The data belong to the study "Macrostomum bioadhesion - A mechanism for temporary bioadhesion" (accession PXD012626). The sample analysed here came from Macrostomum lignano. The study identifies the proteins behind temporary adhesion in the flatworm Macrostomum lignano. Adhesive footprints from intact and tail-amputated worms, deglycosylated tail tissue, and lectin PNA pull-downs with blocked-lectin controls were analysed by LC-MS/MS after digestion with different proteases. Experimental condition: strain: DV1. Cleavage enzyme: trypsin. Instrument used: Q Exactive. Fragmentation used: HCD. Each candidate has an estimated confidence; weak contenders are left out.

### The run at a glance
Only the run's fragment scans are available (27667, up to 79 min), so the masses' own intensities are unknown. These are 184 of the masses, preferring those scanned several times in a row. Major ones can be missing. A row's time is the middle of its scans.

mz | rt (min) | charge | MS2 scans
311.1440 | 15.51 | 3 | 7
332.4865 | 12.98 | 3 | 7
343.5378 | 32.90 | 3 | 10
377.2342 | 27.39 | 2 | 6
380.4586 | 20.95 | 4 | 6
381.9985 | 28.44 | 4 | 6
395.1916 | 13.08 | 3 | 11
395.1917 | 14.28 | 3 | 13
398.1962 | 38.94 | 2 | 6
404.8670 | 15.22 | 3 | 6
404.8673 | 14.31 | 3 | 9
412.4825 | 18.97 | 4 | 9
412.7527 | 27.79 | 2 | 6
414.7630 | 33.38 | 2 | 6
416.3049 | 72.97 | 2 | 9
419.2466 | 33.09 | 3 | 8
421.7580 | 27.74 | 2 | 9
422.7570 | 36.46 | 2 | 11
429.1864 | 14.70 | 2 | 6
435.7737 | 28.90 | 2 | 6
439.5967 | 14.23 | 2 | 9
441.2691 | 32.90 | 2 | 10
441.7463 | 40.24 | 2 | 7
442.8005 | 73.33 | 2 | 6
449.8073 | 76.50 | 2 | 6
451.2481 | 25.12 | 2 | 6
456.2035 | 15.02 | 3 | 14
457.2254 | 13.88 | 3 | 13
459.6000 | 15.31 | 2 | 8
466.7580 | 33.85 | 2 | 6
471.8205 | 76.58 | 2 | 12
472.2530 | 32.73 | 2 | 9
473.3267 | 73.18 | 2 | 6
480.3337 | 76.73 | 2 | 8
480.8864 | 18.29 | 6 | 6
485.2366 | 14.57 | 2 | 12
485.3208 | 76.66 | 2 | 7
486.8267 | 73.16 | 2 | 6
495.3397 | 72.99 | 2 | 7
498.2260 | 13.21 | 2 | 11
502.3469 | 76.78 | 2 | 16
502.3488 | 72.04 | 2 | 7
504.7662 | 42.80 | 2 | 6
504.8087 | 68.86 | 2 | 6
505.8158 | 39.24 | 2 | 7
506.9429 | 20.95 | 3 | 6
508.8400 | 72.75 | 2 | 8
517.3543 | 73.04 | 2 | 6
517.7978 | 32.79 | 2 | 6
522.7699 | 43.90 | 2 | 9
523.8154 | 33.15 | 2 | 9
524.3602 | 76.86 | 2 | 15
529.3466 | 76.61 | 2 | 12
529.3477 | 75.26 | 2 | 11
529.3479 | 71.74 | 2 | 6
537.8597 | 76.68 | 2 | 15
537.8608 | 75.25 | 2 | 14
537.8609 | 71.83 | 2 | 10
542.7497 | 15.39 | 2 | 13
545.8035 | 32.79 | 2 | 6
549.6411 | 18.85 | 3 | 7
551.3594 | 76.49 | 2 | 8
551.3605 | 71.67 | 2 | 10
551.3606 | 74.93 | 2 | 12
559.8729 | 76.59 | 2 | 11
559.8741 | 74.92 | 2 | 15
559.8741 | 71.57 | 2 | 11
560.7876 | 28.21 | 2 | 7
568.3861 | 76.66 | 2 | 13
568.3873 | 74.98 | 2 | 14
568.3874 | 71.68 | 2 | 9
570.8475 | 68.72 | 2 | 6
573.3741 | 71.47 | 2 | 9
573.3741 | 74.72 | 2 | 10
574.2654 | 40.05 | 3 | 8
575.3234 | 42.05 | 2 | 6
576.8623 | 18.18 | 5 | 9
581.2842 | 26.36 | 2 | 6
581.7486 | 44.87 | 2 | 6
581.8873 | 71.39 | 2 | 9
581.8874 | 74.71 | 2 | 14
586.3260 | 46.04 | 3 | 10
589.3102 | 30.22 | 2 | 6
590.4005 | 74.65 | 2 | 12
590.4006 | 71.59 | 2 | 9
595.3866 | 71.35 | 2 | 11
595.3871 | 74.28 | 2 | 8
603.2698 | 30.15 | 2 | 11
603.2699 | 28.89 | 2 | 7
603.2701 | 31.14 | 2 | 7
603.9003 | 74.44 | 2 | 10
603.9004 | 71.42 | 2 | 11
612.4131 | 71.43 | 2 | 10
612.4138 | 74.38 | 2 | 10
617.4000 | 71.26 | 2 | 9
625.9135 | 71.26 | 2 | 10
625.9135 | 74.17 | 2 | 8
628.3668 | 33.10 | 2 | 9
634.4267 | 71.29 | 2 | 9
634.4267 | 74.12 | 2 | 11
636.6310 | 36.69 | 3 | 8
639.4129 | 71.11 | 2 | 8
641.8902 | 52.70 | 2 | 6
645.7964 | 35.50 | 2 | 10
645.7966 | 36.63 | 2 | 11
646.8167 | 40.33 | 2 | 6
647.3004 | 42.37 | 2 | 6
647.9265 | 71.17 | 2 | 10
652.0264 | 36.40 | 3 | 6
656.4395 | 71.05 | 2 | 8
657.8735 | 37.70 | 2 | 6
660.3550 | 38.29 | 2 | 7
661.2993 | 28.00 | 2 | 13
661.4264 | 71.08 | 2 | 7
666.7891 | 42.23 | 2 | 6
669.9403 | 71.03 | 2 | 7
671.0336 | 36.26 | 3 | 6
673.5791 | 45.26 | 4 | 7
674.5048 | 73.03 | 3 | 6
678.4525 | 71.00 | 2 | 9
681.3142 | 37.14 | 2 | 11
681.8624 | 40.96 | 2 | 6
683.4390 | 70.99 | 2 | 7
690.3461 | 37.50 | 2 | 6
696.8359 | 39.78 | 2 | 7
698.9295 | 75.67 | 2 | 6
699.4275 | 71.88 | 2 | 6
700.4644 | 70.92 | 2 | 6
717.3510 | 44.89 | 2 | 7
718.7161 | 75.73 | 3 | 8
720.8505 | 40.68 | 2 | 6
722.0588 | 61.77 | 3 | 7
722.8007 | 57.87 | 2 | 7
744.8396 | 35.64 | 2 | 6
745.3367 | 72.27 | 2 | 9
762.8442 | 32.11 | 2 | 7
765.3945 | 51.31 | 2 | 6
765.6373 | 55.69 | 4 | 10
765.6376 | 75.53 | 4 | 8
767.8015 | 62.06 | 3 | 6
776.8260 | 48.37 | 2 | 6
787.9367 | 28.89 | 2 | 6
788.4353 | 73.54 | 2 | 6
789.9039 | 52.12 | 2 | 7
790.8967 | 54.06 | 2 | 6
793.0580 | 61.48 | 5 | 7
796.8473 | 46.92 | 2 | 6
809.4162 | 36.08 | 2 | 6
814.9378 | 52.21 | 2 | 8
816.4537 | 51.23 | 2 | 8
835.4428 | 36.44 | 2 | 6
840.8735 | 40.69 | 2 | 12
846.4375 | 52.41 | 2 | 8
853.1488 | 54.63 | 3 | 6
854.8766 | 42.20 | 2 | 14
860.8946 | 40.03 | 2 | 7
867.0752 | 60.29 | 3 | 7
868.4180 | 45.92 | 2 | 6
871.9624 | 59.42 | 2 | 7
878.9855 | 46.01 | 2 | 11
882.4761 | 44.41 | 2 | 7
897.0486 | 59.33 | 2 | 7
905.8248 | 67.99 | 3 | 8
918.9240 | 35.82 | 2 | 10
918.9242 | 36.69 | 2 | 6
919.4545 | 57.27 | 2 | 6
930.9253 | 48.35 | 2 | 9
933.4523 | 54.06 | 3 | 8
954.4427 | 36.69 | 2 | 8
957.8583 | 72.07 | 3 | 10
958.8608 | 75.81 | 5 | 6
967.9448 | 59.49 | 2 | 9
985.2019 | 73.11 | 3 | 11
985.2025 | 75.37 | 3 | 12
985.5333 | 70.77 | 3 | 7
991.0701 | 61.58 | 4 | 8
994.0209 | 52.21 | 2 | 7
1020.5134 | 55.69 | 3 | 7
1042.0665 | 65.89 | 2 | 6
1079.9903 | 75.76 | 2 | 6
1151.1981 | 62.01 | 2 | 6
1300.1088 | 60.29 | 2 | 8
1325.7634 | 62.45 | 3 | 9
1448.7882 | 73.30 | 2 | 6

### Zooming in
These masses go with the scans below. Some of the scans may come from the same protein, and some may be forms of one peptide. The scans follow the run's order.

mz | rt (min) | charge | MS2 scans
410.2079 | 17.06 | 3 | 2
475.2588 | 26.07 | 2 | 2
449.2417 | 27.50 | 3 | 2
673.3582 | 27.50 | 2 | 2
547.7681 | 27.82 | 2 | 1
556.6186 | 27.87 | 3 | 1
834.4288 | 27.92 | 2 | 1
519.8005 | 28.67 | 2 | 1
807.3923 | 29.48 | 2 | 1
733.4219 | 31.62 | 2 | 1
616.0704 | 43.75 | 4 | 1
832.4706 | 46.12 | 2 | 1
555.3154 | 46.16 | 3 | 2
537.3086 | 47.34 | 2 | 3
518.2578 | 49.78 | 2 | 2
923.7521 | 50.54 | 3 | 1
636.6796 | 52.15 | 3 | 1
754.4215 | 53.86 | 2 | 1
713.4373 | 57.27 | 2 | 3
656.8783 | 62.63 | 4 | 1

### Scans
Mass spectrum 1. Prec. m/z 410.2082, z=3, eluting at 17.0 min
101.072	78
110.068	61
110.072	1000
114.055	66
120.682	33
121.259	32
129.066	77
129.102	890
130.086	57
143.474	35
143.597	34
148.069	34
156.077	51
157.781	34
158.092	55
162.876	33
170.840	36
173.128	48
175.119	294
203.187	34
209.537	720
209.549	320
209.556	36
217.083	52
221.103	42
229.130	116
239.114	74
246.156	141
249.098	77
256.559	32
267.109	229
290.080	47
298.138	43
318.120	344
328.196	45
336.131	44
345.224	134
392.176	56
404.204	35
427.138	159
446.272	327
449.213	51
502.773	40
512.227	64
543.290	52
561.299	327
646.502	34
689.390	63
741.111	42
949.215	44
Best hit: HEC[+57.0215]LKDTVAR - 0.99
From: Phosphoglycerate mutase (BOX15_Mlig015371g1, A0A267EKS2)
Explained peaks: imm. H at 110.072, y1-NH3 at 158.092, y1 at 175.119, int. DT at 217.083, y2-NH3 at 229.130, a2 at 239.114, y2 at 246.156, b2-H2O at 249.098, b2 at 267.109, int. EC[+57.0215] at 290.080, y3-NH3 at 328.196, y3 at 345.224, b6²⁺ at 392.176, prec-H2O³⁺ at 404.204, b3 at 427.138, y4 at 446.272, y5-H2O at 543.290, y5 at 561.299, y6 at 689.390

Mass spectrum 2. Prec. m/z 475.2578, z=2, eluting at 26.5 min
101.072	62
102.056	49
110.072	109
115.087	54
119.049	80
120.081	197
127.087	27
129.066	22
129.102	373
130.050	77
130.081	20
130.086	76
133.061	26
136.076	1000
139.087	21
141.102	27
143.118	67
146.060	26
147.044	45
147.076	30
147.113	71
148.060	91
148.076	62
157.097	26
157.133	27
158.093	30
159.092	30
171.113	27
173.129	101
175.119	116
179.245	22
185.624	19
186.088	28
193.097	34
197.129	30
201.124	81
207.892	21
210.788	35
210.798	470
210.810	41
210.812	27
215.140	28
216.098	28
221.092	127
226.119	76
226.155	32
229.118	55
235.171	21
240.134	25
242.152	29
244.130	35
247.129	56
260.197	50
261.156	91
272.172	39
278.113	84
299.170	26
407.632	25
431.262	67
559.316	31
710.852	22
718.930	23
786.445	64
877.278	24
Best hit: YGGLQGLNK - 0.99
From: Phosphoglycerate mutase (BOX15_Mlig015371g1, A0A267EKS2)
Explained peaks: imm. Q at 101.072, y1-H2O at 129.102, y1-NH3 at 130.086, imm. Y at 136.076, y1 at 147.113, a2 at 193.097, b2 at 221.092, y2-NH3 at 244.130, y2 at 261.156, b3 at 278.113, int. GLQ at 299.170, y4 at 431.262, y5 at 559.316, y8 at 786.445

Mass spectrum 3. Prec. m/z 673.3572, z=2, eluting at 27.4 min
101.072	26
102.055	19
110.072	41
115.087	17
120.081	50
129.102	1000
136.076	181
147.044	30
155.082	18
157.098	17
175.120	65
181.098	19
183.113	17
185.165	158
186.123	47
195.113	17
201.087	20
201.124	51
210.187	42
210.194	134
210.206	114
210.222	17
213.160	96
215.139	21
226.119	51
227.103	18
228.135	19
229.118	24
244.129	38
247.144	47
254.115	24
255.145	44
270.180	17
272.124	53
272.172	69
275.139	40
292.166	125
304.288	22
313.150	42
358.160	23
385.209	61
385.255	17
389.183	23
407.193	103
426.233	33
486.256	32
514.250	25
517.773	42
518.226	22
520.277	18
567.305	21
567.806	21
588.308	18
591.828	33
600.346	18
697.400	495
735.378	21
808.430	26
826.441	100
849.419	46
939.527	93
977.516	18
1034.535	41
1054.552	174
Best hit: YKDLEPSQLPR - 0.99
From: Phosphoglycerate mutase (BOX15_Mlig015371g1, A0A267EKS2)
Explained peaks: imm. Q at 101.072, imm. E at 102.055, imm. Y at 136.076, y1 at 175.120, y2-NH3 at 255.145, y2 at 272.172, b2-NH3 at 275.139, b2 at 292.166, int. PSQ at 313.150, int. DLE at 358.160, y3 at 385.255, b3-H2O at 389.183, b3 at 407.193, int. PSQL at 426.233, int. KDLE at 486.256, b4 at 520.277, y10²⁺ at 591.828, y5 at 600.346, y6 at 697.400, y7-H2O at 808.430, y7 at 826.441, y8 at 939.527, y9 at 1054.552

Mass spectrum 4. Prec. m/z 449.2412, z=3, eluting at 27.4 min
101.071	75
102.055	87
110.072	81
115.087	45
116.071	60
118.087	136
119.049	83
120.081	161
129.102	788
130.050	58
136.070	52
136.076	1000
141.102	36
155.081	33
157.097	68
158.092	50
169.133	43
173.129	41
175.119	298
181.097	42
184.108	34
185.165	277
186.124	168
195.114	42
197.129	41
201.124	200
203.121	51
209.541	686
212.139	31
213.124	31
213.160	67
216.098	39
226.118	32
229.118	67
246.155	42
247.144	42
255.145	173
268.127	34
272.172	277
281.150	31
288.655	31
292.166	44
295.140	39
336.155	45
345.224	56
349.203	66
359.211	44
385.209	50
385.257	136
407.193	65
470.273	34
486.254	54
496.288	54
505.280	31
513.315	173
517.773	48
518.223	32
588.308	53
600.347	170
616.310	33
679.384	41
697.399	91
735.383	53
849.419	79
Same neutral mass as scan 3, at another charge and at about the same time. Shared peaks include scan 3's b2, b3, y1, y2, y3, y5 and y6.
Best hit: YKDLEPSQLPR - 0.98
From: Phosphoglycerate mutase (BOX15_Mlig015371g1, A0A267EKS2)
Explained peaks: imm. Q at 101.071, imm. E at 102.055, imm. Y at 136.076, y1-NH3 at 158.092, y1 at 175.119, y2-NH3 at 255.145, y2 at 272.172, b2 at 292.166, y6²⁺ at 349.203, y3 at 385.257, b3 at 407.193, int. KDLE at 486.254, y4-NH3 at 496.288, y4 at 513.315, y5 at 600.347, y6-H2O at 679.384, y6 at 697.399

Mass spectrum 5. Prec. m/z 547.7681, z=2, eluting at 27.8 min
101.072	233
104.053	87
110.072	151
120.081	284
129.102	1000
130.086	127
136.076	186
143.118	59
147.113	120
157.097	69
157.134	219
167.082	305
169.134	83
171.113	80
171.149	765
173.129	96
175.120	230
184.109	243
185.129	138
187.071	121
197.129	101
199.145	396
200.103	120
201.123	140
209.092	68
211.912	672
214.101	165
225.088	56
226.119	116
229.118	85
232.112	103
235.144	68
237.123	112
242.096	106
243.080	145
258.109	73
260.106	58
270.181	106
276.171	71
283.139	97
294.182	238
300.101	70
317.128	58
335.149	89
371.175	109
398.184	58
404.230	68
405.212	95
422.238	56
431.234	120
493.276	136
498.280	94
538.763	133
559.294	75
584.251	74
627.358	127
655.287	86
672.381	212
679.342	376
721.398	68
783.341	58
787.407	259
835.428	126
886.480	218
Best hit: QMGVGEAQFK - 0.99
From: palmitoyl-protein hydrolase (A0A1I8H838)
Explained peaks: a1 at 101.072, imm. M at 104.053, imm. F at 120.081, y1-H2O at 129.102, y1-NH3 at 130.086, y1 at 147.113, a2 at 232.112, b2-H2O at 242.096, b2-NH3 at 243.080, int. GEA at 258.109, b2 at 260.106, y2-H2O at 276.171, y2 at 294.182, b3-NH3 at 300.101, b3 at 317.128, b4-H2O at 398.184, y3-H2O at 404.230, y3-NH3 at 405.212, y3 at 422.238, y4 at 493.276, prec-H2O²⁺ at 538.763, b6-H2O at 584.251, b7-H2O at 655.287, y6 at 679.342, b8-H2O at 783.341, y8 at 835.428

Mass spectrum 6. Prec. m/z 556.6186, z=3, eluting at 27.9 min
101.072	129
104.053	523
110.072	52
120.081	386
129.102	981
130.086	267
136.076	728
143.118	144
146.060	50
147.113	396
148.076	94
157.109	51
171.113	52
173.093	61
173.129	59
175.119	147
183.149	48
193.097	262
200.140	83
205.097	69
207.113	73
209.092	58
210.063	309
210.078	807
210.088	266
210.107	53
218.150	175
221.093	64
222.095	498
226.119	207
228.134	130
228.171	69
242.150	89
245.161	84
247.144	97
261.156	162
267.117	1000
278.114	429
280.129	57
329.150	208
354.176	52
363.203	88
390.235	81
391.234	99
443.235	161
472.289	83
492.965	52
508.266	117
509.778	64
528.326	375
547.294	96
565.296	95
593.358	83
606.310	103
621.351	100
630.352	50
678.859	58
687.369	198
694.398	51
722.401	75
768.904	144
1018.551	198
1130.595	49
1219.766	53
Best hit: MYGGLQGLNKSETAAK - 0.99
From: Phosphoglycerate mutase (BOX15_Mlig015371g1, A0A267EKS2)
Explained peaks: imm. Q at 101.072, imm. M at 104.053, y1-H2O at 129.102, y1-NH3 at 130.086, imm. Y at 136.076, y1 at 147.113, y2-H2O at 200.140, y2 at 218.150, int. GGL at 228.134, a2 at 267.117, int. YGG at 278.114, y4 at 390.235, y10²⁺ at 509.778, y11-NH3²⁺ at 565.296, y6 at 606.310, y12-H2O²⁺ at 621.351, y12²⁺ at 630.352, y14-NH3²⁺ at 678.859, y14²⁺ at 687.369, y15²⁺ at 768.904, y10 at 1018.551

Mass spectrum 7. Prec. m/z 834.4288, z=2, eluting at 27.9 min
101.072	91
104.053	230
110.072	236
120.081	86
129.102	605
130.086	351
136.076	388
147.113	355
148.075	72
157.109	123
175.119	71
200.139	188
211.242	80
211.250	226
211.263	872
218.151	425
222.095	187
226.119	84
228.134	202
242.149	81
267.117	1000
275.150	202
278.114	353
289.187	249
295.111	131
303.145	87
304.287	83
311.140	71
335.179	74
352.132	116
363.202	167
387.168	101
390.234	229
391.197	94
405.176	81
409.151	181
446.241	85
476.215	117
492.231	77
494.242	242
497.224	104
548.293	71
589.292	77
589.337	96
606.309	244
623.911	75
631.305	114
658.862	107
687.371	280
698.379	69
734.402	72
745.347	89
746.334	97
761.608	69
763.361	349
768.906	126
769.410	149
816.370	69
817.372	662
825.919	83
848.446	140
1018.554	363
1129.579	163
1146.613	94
The same neutral mass as scan 6, at another charge and at about the same time. The peaks in common include that scan's y1, y2, y4, y6, y10, y14²⁺ and y15²⁺.
Best hit: MYGGLQGLNKSETAAK - 0.90
From: Phosphoglycerate mutase (BOX15_Mlig015371g1, A0A267EKS2)
Explained peaks: imm. Q at 101.072, imm. M at 104.053, y1-H2O at 129.102, y1-NH3 at 130.086, imm. Y at 136.076, y1 at 147.113, y2-H2O at 200.139, y2 at 218.151, int. LN at 228.134, int. LQ at 242.149, a2 at 267.117, int. YGG at 278.114, y3 at 289.187, b2 at 295.111, b3 at 352.132, y4 at 390.234, int. YGGL at 391.197, b4 at 409.151, y6 at 606.309, y13²⁺ at 658.862, y14²⁺ at 687.371, y7 at 734.402, y15²⁺ at 768.906, y15²⁺ isotope at 769.410, prec-NH3²⁺ at 825.919, y8 at 848.446, y10 at 1018.554, y11-NH3 at 1129.579, y11 at 1146.613

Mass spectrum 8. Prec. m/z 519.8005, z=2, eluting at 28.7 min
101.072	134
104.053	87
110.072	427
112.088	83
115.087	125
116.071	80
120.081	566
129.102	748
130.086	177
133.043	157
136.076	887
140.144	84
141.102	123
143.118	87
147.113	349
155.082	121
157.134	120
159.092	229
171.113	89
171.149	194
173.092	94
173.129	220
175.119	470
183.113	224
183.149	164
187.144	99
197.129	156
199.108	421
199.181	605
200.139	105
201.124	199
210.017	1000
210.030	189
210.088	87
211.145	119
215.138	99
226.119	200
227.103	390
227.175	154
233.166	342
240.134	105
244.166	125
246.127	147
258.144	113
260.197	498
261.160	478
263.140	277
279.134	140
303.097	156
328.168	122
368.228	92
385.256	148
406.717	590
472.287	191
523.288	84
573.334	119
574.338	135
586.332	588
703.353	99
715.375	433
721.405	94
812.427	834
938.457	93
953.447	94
Best hit: ILPENSPLR - 0.95
From: PCI domain-containing protein (A0A1I8FJZ4)
Explained peaks: imm. R-NH3 at 112.088, y1 at 175.119, a2 at 199.181, b2 at 227.175, y3-NH3 at 368.228, y3 at 385.256, y7²⁺ at 406.717, y4 at 472.287, y5 at 586.332, y6 at 715.375, y7 at 812.427

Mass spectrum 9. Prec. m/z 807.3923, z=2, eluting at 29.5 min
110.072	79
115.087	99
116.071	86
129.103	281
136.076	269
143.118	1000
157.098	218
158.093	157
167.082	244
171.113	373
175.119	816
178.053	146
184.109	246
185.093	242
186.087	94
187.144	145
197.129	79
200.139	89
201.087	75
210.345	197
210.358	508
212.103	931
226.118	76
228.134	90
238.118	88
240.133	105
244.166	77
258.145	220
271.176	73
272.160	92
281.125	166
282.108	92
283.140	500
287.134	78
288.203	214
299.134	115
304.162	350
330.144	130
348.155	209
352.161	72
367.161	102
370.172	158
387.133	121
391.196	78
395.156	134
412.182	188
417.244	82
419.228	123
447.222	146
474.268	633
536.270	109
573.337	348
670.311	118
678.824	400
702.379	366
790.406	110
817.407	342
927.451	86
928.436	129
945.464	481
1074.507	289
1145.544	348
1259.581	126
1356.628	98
Best hit: GLSPNAEQDEVGIER - 0.99
From: palmitoyl-protein hydrolase (A0A1I8H838)
Explained peaks: int. VG-CO at 129.103, a2 at 143.118, int. VG at 157.098, y1-NH3 at 158.093, int. SP-H2O at 167.082, b2 at 171.113, y1 at 175.119, int. PN-CO at 184.109, int. SP at 185.093, int. NA at 186.087, int. AE at 201.087, int. PN at 212.103, b3-H2O at 240.133, b3 at 258.145, int. SPN-H2O at 281.125, int. PNA at 283.140, y2-NH3 at 287.134, int. SPN at 299.134, y2 at 304.162, int. SPNA at 370.172, int. PNAE at 412.182, y3 at 417.244, y4 at 474.268, y5 at 573.337, y12-NH3²⁺ at 670.311, y12²⁺ at 678.824, y6 at 702.379, y7 at 817.407, y8-H2O at 927.451, y8-NH3 at 928.436, y8 at 945.464, y9 at 1074.507, y10 at 1145.544, y11 at 1259.581, y12 at 1356.628

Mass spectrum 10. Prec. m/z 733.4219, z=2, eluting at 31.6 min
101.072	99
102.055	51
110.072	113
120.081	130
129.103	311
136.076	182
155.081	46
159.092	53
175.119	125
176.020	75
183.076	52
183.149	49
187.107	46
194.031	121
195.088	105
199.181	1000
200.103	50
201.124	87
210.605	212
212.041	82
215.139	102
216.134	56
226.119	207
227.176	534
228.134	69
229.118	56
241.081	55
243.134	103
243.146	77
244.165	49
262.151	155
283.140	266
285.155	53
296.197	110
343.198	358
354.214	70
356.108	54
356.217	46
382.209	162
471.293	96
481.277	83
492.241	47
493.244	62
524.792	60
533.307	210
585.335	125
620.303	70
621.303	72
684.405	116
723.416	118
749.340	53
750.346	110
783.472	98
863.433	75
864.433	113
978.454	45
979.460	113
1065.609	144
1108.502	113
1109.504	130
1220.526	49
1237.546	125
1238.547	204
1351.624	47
Best hit: LLSSPGQVVNKPQV - 0.99
From: palmitoyl-protein hydrolase (A0A1I8H838)
Explained peaks: imm. Q at 101.072, a2 at 199.181, b2 at 227.176, y2-H2O at 228.134, y2-NH3 at 229.118, int. PGQ at 283.140, int. GQV at 285.155, b3-H2O at 296.197, y3 at 343.198, int. KPQ at 354.214, int. PGQV at 382.209, y4 at 471.293, int. PGQVV at 481.277, y10-NH3²⁺ at 524.792, y10²⁺ at 533.307, y5 at 585.335, y6 at 684.405, y7 at 783.472, y10 at 1065.609

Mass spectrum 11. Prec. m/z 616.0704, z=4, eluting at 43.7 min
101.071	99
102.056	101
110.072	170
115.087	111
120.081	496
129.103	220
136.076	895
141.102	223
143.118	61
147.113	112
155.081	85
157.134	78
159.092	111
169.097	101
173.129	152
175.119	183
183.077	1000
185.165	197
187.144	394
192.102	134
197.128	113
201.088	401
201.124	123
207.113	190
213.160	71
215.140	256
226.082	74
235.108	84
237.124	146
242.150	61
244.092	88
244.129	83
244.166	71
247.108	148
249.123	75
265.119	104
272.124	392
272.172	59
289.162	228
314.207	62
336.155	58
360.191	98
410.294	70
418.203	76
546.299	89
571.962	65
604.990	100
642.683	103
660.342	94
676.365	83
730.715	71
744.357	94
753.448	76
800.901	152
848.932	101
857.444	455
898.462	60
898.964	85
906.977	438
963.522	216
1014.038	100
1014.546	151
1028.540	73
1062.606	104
Best hit: [+42.0106]-SAAYTLVLIRHGESNFNKENR - 0.99
From: Phosphoglycerate mutase (BOX15_Mlig015371g1, A0A267EKS2)
Explained peaks: a1 at 102.056, imm. H at 110.072, imm. F at 120.081, imm. Y at 136.076, y1 at 175.119, b2-H2O at 183.077, int. LV-CO at 185.165, int. TL-CO at 187.144, int. TL-H2O at 197.128, b2 at 201.088, int. AY-CO at 207.113, int. LV at 213.160, int. TL at 215.140, int. EN-H2O at 226.082, int. AY at 235.108, int. YT-CO at 237.124, int. EN at 244.092, a3 at 244.129, int. YT-H2O at 247.108, int. YT at 265.119, b3 at 272.124, y2 at 289.162, int. TLV at 314.207, int. AYT at 336.155, y3 at 418.203, y4 at 546.299, y14³⁺ at 571.962, y15³⁺ at 604.990, y16³⁺ at 642.683, y5 at 660.342, y17³⁺ at 676.365, y18³⁺ at 730.715, y12²⁺ at 744.357, y13²⁺ at 800.901, y14-NH3²⁺ at 848.932, y14²⁺ at 857.444, y15-NH3²⁺ at 898.462, y15-NH3²⁺ isotope at 898.964, y15²⁺ at 906.977, y16²⁺ at 963.522, y17²⁺ at 1014.038, y17²⁺ isotope at 1014.546

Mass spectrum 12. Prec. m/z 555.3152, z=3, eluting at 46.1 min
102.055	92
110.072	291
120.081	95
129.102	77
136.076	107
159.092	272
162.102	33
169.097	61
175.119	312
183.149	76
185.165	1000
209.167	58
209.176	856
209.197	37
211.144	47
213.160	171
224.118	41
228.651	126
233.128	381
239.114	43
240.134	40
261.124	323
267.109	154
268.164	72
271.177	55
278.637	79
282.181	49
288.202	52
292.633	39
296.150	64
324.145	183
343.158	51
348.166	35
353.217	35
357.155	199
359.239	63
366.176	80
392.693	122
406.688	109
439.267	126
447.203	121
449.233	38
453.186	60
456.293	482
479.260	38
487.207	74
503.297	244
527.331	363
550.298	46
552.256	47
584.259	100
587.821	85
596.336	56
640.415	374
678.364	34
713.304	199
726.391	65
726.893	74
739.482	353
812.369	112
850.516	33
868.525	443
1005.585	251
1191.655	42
Best hit: VLPYWHEVIAPAIR - 0.99
From: a variant or close relative of Phosphoglycerate mutase (BOX15_Mlig015371g1, A0A267EKS2)
Explained peaks: imm. E at 102.055, imm. H at 110.072, imm. Y at 136.076, imm. W at 159.092, int. AP at 169.097, y1 at 175.119, int. LP-CO at 183.149, a2 at 185.165, int. LP at 211.144, b2 at 213.160, y4²⁺ at 228.651, int. PY-CO at 233.128, int. HE-CO at 239.114, int. APA at 240.134, int. PY at 261.124, int. HE at 267.109, y2-NH3 at 271.177, int. IAP at 282.181, y2 at 288.202, int. WH-CO at 296.150, int. WH at 324.145, int. HEV-H2O at 348.166, int. IAPA at 353.217, y3 at 359.239, int. HEV at 366.176, y4-NH3 at 439.267, int. PYW at 447.203, int. WHE at 453.186, y4 at 456.293, int. HEVI at 479.260, int. YWH at 487.207, y9²⁺ at 503.297, y5 at 527.331, int. WHEV at 552.256, int. PYWH at 584.259, y10-NH3²⁺ at 587.821, y10²⁺ at 596.336, y6 at 640.415, int. PYWHE at 713.304, y12²⁺ at 726.391, y12²⁺ isotope at 726.893, y7 at 739.482, int. PYWHEV at 812.369, y8-H2O at 850.516, y8 at 868.525, y9 at 1005.585, y10 at 1191.655

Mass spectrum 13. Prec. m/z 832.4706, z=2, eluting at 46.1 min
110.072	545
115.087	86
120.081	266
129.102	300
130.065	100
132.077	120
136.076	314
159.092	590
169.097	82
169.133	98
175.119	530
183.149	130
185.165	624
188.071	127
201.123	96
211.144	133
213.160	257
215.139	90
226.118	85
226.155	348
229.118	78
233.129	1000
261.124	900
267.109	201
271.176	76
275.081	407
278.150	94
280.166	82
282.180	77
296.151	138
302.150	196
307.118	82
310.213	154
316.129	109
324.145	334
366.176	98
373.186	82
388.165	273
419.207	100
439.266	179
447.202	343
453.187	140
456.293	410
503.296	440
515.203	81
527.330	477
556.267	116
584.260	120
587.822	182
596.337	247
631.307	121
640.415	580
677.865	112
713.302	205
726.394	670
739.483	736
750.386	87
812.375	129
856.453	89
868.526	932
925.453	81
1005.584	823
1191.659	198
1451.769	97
Same neutral mass as scan 12, in a different charge state and at about the same time. The peaks in common include scan 12's y6, y7, y8, y9, y9²⁺, y10, y10²⁺ and y12²⁺.
Best hit: VLPYWHEVIAPAIR - 0.99
From: a variant or close relative of Phosphoglycerate mutase (BOX15_Mlig015371g1, A0A267EKS2)
Explained peaks: imm. H at 110.072, imm. Y at 136.076, imm. W at 159.092, int. AP at 169.097, y1 at 175.119, int. LP-CO at 183.149, a2 at 185.165, int. EV-CO at 201.123, int. LP at 211.144, b2 at 213.160, int. EV at 229.118, int. PY-CO at 233.129, int. PY at 261.124, int. HE at 267.109, y2-NH3 at 271.176, int. IAP at 282.180, int. WH-CO at 296.151, b3 at 310.213, int. WH at 324.145, int. HEV at 366.176, y4-NH3 at 439.266, int. PYW at 447.202, int. WHE at 453.187, y4 at 456.293, y9²⁺ at 503.296, y5 at 527.330, int. PYWH at 584.260, y10-NH3²⁺ at 587.822, y10²⁺ at 596.337, y6 at 640.415, y11²⁺ at 677.865, int. PYWHE at 713.302, y12²⁺ at 726.394, y7 at 739.483, int. PYWHEV at 812.375, y8 at 868.526, b7 at 925.453, y9 at 1005.584, y10 at 1191.659, y12 at 1451.769

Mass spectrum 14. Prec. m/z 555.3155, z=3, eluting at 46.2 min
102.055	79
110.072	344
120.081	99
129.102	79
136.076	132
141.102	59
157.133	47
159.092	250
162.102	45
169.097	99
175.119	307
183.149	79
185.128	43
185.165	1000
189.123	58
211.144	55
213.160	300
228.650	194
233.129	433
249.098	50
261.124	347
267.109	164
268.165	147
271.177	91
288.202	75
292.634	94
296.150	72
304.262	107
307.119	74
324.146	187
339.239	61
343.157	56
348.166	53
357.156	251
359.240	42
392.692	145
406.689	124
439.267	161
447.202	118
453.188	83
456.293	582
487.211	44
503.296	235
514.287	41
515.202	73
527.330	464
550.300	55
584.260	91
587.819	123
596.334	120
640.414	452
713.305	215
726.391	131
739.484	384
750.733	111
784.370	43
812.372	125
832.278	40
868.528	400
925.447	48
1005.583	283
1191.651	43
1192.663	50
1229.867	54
Same precursor as scan 12 and at about the same time. Recurring here: scan 12's y5, y6, y7, y8, y9, y9²⁺, y10²⁺ and y12²⁺.
Best hit: VLPYWHEVIAPAIR - 0.99
From: a variant or close relative of Phosphoglycerate mutase (BOX15_Mlig015371g1, A0A267EKS2)
Explained peaks: imm. E at 102.055, imm. H at 110.072, imm. Y at 136.076, int. AP-CO at 141.102, int. IA-CO at 157.133, imm. W at 159.092, int. AP at 169.097, y1 at 175.119, int. LP-CO at 183.149, int. IA at 185.128, a2 at 185.165, int. LP at 211.144, b2 at 213.160, y4²⁺ at 228.650, int. PY-CO at 233.129, int. HE-H2O at 249.098, int. PY at 261.124, int. HE at 267.109, y2-NH3 at 271.177, y2 at 288.202, int. WH-CO at 296.150, int. WH at 324.146, y3 at 359.240, y4-NH3 at 439.267, int. PYW at 447.202, int. WHE at 453.188, y4 at 456.293, int. YWH at 487.211, y9²⁺ at 503.296, y5 at 527.330, int. PYWH at 584.260, y10-NH3²⁺ at 587.819, y10²⁺ at 596.334, y6 at 640.414, int. PYWHE at 713.305, y12²⁺ at 726.391, y7 at 739.484, int. PYWHEV at 812.372, y8 at 868.528, b7 at 925.447, y9 at 1005.583

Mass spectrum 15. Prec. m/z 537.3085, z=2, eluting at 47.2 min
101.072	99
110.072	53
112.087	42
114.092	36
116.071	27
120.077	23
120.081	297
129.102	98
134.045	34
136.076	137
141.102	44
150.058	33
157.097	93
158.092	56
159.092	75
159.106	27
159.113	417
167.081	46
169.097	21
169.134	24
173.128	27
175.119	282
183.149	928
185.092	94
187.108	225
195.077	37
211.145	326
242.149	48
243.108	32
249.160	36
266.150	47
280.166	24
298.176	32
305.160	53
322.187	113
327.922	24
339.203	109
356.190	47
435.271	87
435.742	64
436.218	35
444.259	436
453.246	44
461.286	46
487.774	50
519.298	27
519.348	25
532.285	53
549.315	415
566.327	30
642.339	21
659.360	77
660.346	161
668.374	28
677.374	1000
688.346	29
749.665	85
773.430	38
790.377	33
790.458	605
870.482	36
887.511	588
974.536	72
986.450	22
Best hit: VSPLQNLFR - 0.99
From: PCI domain-containing protein (A0A1I8FJZ4)
Explained peaks: imm. Q at 101.072, imm. R-NH3 at 112.087, imm. F at 120.081, int. SP-CO at 157.097, y1-NH3 at 158.092, a2 at 159.113, int. SP-H2O at 167.081, b2-H2O at 169.097, y1 at 175.119, int. PL-CO at 183.149, int. SP at 185.092, b2 at 187.108, int. PL at 211.145, int. LQ at 242.149, int. QN at 243.108, b3-H2O at 266.150, int. SPL-H2O at 280.166, int. SPL at 298.176, y2-NH3 at 305.160, y2 at 322.187, int. PLQ at 339.203, int. LQN at 356.190, y3 at 435.271, y7-NH3²⁺ at 435.742, y7²⁺ at 444.259, int. PLQN at 453.246, y8²⁺ at 487.774, y4-NH3 at 532.285, y4 at 549.315, int. PLQNL at 566.327, y5-NH3 at 660.346, y5 at 677.374, y6-NH3 at 773.430, y6 at 790.458, y7-NH3 at 870.482, y7 at 887.511, y8 at 974.536

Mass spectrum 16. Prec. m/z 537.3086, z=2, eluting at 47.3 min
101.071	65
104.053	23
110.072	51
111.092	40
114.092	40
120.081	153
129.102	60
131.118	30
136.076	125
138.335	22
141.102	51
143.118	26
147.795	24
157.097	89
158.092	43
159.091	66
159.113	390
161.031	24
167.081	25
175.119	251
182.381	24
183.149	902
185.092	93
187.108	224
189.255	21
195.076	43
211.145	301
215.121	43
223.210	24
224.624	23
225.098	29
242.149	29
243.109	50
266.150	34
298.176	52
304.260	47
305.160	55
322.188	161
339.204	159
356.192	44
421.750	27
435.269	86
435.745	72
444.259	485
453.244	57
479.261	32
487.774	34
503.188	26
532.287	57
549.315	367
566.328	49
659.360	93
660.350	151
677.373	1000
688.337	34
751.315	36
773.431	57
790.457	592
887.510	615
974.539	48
The same precursor as scan 15 and at about the same time. Recurring here: that scan's y3, y4, y5, y6, y7, y7²⁺, y8 and y8²⁺.
Best hit: VSPLQNLFR - 0.99
From: PCI domain-containing protein (A0A1I8FJZ4)
Explained peaks: imm. Q at 101.071, imm. F at 120.081, int. SP-CO at 157.097, y1-NH3 at 158.092, a2 at 159.113, int. SP-H2O at 167.081, y1 at 175.119, int. PL-CO at 183.149, int. SP at 185.092, b2 at 187.108, int. PL at 211.145, int. LQ at 242.149, int. QN at 243.109, b3-H2O at 266.150, int. SPL at 298.176, y2-NH3 at 305.160, y2 at 322.188, int. PLQ at 339.204, int. LQN at 356.192, y3 at 435.269, y7-NH3²⁺ at 435.745, y7²⁺ at 444.259, int. PLQN at 453.244, y8-NH3²⁺ at 479.261, y8²⁺ at 487.774, y4-NH3 at 532.287, y4 at 549.315, int. PLQNL at 566.328, y5-NH3 at 660.350, y5 at 677.373, y6-NH3 at 773.431, y6 at 790.457, y7 at 887.510, y8 at 974.539

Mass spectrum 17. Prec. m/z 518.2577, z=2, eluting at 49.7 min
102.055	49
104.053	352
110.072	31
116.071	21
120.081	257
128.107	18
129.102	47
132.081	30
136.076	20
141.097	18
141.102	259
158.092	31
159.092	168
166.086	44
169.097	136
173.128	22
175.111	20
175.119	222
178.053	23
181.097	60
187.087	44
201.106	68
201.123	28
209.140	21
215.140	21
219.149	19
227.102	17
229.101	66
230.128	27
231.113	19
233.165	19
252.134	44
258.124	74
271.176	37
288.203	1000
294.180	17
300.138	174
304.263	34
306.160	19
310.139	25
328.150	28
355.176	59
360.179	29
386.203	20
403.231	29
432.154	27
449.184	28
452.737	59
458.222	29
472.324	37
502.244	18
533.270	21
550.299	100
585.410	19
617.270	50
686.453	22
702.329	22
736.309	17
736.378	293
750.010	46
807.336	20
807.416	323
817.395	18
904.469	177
Best hit: MPAWFDIR - 0.99
From: palmitoyl-protein hydrolase (A0A1I8H838)
Explained peaks: imm. M at 104.053, imm. F at 120.081, int. PA-CO at 141.102, y1-NH3 at 158.092, imm. W at 159.092, int. PA at 169.097, y1 at 175.119, a2 at 201.106, b2 at 229.101, int. AW-CO at 230.128, int. AW at 258.124, y2-NH3 at 271.176, y2 at 288.203, b3 at 300.138, int. PAW at 355.176, y5-NH3²⁺ at 360.179, y3-NH3 at 386.203, y3 at 403.231, int. WFD at 449.184, y7²⁺ at 452.737, int. PAWF at 502.244, y4-NH3 at 533.270, y4 at 550.299, int. PAWFD at 617.270, y5 at 736.378, y6 at 807.416, y7 at 904.469

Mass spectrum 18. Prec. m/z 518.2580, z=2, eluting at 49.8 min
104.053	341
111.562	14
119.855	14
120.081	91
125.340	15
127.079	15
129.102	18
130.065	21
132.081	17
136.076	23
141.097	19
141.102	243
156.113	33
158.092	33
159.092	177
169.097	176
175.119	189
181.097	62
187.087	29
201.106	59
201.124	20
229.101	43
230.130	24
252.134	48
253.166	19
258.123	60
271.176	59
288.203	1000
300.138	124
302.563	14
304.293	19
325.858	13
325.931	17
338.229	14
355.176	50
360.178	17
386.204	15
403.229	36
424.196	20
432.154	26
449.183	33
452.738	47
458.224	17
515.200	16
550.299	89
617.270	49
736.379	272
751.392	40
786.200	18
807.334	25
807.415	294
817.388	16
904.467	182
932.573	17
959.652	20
Same precursor as scan 17 and at about the same time. Recurring here: that scan's y1, y2, y3, y4, y5, y6, y7 and y7²⁺.
Best hit: MPAWFDIR - 0.99
From: palmitoyl-protein hydrolase (A0A1I8H838)
Explained peaks: imm. M at 104.053, imm. F at 120.081, int. PA-CO at 141.102, y1-NH3 at 158.092, imm. W at 159.092, int. PA at 169.097, y1 at 175.119, a2 at 201.106, b2 at 229.101, int. AW-CO at 230.130, int. AW at 258.123, y2-NH3 at 271.176, y2 at 288.203, b3 at 300.138, int. PAW at 355.176, y5-NH3²⁺ at 360.178, y3-NH3 at 386.204, y3 at 403.229, int. WFD at 449.183, y7²⁺ at 452.738, y4 at 550.299, int. PAWFD at 617.270, y5 at 736.379, y6 at 807.415, y7 at 904.467

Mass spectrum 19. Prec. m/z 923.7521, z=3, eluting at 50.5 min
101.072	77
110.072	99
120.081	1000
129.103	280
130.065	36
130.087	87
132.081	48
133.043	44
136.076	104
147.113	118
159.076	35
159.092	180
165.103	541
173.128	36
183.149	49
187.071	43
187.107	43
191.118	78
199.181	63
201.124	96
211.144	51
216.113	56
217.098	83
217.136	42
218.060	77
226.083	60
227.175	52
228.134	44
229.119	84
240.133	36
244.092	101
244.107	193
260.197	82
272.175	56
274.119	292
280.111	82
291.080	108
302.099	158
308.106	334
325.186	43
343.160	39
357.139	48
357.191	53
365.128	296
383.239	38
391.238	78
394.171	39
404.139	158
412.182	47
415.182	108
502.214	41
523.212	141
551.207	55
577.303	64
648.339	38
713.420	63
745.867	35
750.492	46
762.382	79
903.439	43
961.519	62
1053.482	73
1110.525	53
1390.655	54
Best hit: FC[+57.0215]GWIDADLSDVGNEEAKNAGEMIK - 0.99
From: Phosphoglycerate mutase (BOX15_Mlig015371g1, A0A267EKS2)
Explained peaks: imm. F at 120.081, y1-H2O at 129.103, y1-NH3 at 130.087, imm. C(cam) at 133.043, y1 at 147.113, imm. W at 159.092, y2 at 260.197, a2 at 280.111, int. DAD at 302.099, b2 at 308.106, int. GWI at 357.191, b3 at 365.128, y3 at 391.238, int. C[+57.0215]GW at 404.139, int. IDAD at 415.182, a4 at 523.212, b4 at 551.207, y5 at 577.303, y6 at 648.339, y7 at 762.382, y9 at 961.519, y20²⁺ at 1053.482, y13 at 1390.655

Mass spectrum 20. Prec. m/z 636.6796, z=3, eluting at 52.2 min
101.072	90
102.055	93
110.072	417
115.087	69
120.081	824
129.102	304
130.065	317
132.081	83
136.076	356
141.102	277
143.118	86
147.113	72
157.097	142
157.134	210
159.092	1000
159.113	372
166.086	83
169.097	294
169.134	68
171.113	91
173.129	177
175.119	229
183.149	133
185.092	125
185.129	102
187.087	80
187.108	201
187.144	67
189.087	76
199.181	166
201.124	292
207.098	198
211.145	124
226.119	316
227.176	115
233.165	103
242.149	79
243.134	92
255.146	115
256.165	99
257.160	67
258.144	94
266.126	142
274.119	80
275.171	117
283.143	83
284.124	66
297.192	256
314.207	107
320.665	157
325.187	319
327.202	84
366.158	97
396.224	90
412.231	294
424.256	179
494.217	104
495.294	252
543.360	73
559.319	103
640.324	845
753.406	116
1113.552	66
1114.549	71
Best hit: VSPAGVVALSSWLPMHQK with an M+1 precursor - 0.90
From: palmitoyl-protein hydrolase (A0A1I8H838)
Explained peaks: imm. Q at 101.072, imm. H at 110.072, y1-H2O at 129.102, y1 at 147.113, imm. W at 159.092, a2 at 159.113, b2-H2O at 169.097, b2 at 187.108, int. PAG at 226.119, a3 at 256.165, y2-H2O at 257.160, y2-NH3 at 258.144, y2 at 275.171, y5²⁺ at 320.665, int. PAGV at 325.187, int. AGVV at 327.202, int. PMH at 366.158, y3 at 412.231, int. PAGVV at 424.256, int. PMHQ at 494.217, int. PAGVVA at 495.294, y5 at 640.324, y6 at 753.406, y9 at 1113.552, y9 isotope at 1114.549

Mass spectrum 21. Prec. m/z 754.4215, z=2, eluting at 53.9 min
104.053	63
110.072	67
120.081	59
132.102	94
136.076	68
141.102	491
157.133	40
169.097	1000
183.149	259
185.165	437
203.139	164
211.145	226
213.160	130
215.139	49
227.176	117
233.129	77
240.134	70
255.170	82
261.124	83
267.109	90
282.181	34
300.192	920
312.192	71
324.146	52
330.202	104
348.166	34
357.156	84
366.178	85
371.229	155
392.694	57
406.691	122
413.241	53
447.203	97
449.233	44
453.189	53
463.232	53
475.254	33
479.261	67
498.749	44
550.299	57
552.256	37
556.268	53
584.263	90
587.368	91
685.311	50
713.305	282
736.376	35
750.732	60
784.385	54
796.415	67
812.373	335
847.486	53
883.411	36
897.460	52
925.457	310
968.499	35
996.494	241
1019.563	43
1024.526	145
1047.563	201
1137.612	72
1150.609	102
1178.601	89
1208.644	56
Relative to scan 12, the neutral mass is about 156.10 Da lighter. The peaks in common include that scan's b2. Shifted by that mass: that scan's y2 to 132.102 (y1 here), y3 to 203.139 (y2 here), y4 to 300.192 (y3 here), y5 to 371.229 (y4 here).
Best hit: VLPYWHEVIAPAI - 0.99
From: a variant or close relative of Phosphoglycerate mutase (BOX15_Mlig015371g1, A0A267EKS2)
Explained peaks: imm. H at 110.072, y1 at 132.102, imm. Y at 136.076, a2 at 185.165, y2 at 203.139, b2 at 213.160, int. APA at 240.134, y3-H2O at 282.181, y3 at 300.192, int. HEV-H2O at 348.166, int. HEV at 366.178, y4 at 371.229, int. EVIA at 413.241, int. PYW at 447.203, int. WHE at 453.189, b7²⁺ at 463.232, int. HEVI at 479.261, int. WHEV at 552.256, int. PYWH at 584.263, int. PYWHE at 713.305, b6 at 796.415, int. PYWHEV at 812.373, a7 at 897.460, b7 at 925.457, b8 at 1024.526, b9 at 1137.612, b10 at 1208.644

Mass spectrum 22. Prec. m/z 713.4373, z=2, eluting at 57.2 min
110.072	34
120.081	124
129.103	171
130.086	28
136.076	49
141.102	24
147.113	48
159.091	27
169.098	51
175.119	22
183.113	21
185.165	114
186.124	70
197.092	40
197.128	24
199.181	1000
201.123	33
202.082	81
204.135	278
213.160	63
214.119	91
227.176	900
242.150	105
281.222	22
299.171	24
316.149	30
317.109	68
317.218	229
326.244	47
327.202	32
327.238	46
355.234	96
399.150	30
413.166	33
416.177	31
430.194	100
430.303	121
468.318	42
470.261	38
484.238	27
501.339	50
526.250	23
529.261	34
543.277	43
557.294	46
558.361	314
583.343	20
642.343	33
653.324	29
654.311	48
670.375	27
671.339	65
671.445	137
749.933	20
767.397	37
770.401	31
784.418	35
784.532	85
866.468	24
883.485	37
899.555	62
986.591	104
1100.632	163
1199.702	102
Best hit: ILVNSDLIGAIIGK - 0.99
From: RRM domain-containing protein (BOX15_Mlig013926g3, A0A267FWW2)
Explained peaks: y1-H2O at 129.103, y1-NH3 at 130.086, y1 at 147.113, int. LV-CO at 185.165, y2-H2O at 186.124, a2 at 199.181, int. NS at 202.082, y2 at 204.135, int. LV at 213.160, int. VN at 214.119, b2 at 227.176, int. IGA at 242.150, int. SDL at 316.149, int. NSD at 317.109, y3 at 317.218, b3 at 326.244, int. LVN at 327.202, int. LIGA at 355.234, int. VNSD at 416.177, int. NSDL at 430.194, y4 at 430.303, y5 at 501.339, y6 at 558.361, b6 at 642.343, y7 at 671.445, y8 at 784.532, y9 at 899.555, y10 at 986.591, y11 at 1100.632, y12 at 1199.702

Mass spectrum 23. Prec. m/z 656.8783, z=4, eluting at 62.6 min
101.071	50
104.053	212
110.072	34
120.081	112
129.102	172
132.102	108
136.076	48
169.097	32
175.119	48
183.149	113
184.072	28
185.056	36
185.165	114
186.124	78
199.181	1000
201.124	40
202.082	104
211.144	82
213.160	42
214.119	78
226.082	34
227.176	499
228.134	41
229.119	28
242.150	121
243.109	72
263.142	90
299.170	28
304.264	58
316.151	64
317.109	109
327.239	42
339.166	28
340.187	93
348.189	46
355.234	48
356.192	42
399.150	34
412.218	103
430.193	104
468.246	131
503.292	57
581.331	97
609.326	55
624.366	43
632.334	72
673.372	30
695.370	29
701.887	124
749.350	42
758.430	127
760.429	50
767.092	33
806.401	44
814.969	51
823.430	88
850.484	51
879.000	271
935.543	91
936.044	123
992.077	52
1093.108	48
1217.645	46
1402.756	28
Best hit: ILVNSDLIGAIIGKGGETIKEITNR - 0.99
From: RRM domain-containing protein (BOX15_Mlig013926g3, A0A267FWW2)
Explained peaks: y1 at 175.119, int. NS-H2O at 184.072, int. LV-CO at 185.165, int. GK at 186.124, a2 at 199.181, int. DL-CO at 201.124, int. NS at 202.082, int. LV at 213.160, int. VN at 214.119, b2 at 227.176, int. DL at 229.119, int. IGA at 242.150, int. SDL at 316.151, int. NSD at 317.109, int. LIGA at 355.234, int. NSDL at 430.193, y4 at 503.292, y11²⁺ at 609.326, y5 at 632.334, y12²⁺ at 673.372, y13²⁺ at 701.887, y14²⁺ at 758.430, y6 at 760.429, y22³⁺ at 767.092, y15²⁺ at 814.969, y16²⁺ at 850.484, y17²⁺ at 879.000, y18²⁺ at 935.543, y18²⁺ isotope at 936.044, y19²⁺ at 992.077, y21²⁺ at 1093.108, y11 at 1217.645, y13 at 1402.756

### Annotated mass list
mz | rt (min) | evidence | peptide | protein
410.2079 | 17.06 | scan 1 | HEC[+57.0215]LKDTVAR | Phosphoglycerate mutase (A0A267EKS2)
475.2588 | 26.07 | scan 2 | YGGLQGLNK | Phosphoglycerate mutase (A0A267EKS2)
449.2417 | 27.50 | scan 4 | YKDLEPSQLPR | Phosphoglycerate mutase (A0A267EKS2)
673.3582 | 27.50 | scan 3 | YKDLEPSQLPR | Phosphoglycerate mutase (A0A267EKS2)
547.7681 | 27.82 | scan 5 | QMGVGEAQFK | palmitoyl-protein hydrolase (A0A1I8H838)
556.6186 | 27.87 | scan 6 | MYGGLQGLNKSETAAK | Phosphoglycerate mutase (A0A267EKS2)
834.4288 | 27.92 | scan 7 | MYGGLQGLNKSETAAK | Phosphoglycerate mutase (A0A267EKS2)
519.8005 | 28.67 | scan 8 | ILPENSPLR | PCI domain-containing protein (A0A1I8FJZ4)
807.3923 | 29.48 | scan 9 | GLSPNAEQDEVGIER | palmitoyl-protein hydrolase (A0A1I8H838)
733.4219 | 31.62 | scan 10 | LLSSPGQVVNKPQV | palmitoyl-protein hydrolase (A0A1I8H838)
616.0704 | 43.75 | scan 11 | [+42.0106]-SAAYTLVLIRHGESNFNKENR | Phosphoglycerate mutase (A0A267EKS2)
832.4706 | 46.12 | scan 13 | VLPYWHEVIAPAIR | a variant or close relative of Phosphoglycerate mutase (A0A267EKS2)
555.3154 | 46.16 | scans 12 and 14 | VLPYWHEVIAPAIR | a variant or close relative of Phosphoglycerate mutase (A0A267EKS2)
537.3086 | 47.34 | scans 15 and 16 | VSPLQNLFR | PCI domain-containing protein (A0A1I8FJZ4)
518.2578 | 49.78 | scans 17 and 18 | MPAWFDIR | palmitoyl-protein hydrolase (A0A1I8H838)
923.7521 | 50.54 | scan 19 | FC[+57.0215]GWIDADLSDVGNEEAKNAGEMIK | Phosphoglycerate mutase (A0A267EKS2)
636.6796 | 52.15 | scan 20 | VSPAGVVALSSWLPMHQK with an M+1 precursor | palmitoyl-protein hydrolase (A0A1I8H838)
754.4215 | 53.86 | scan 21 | VLPYWHEVIAPAI | a variant or close relative of Phosphoglycerate mutase (A0A267EKS2)
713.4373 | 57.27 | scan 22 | ILVNSDLIGAIIGK | RRM domain-containing protein (A0A267FWW2)
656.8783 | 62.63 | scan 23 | ILVNSDLIGAIIGKGGETIKEITNR | RRM domain-containing protein (A0A267FWW2)

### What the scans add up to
- Scans 1, 2, 3, 4, 6, 7, 11, 12, 13, 14, 19 and 21: 8 peptides of Phosphoglycerate mutase (BOX15_Mlig015371g1, A0A267EKS2) or of its close relatives.
- Scans 5, 9, 10, 17, 18 and 20: 5 peptides of palmitoyl-protein hydrolase (A0A1I8H838). These scans cover residues 621-643, 687-718 and 743-752 of its 780 residues.
- Scans 8, 15 and 16: 2 peptides of PCI domain-containing protein (A0A1I8FJZ4). These scans cover residues 43-60 of its 420 residues.
- Scans 22 and 23: 2 peptides of RRM domain-containing protein (BOX15_Mlig013926g3, A0A267FWW2). These scans cover residues 152-176 of its 365 residues.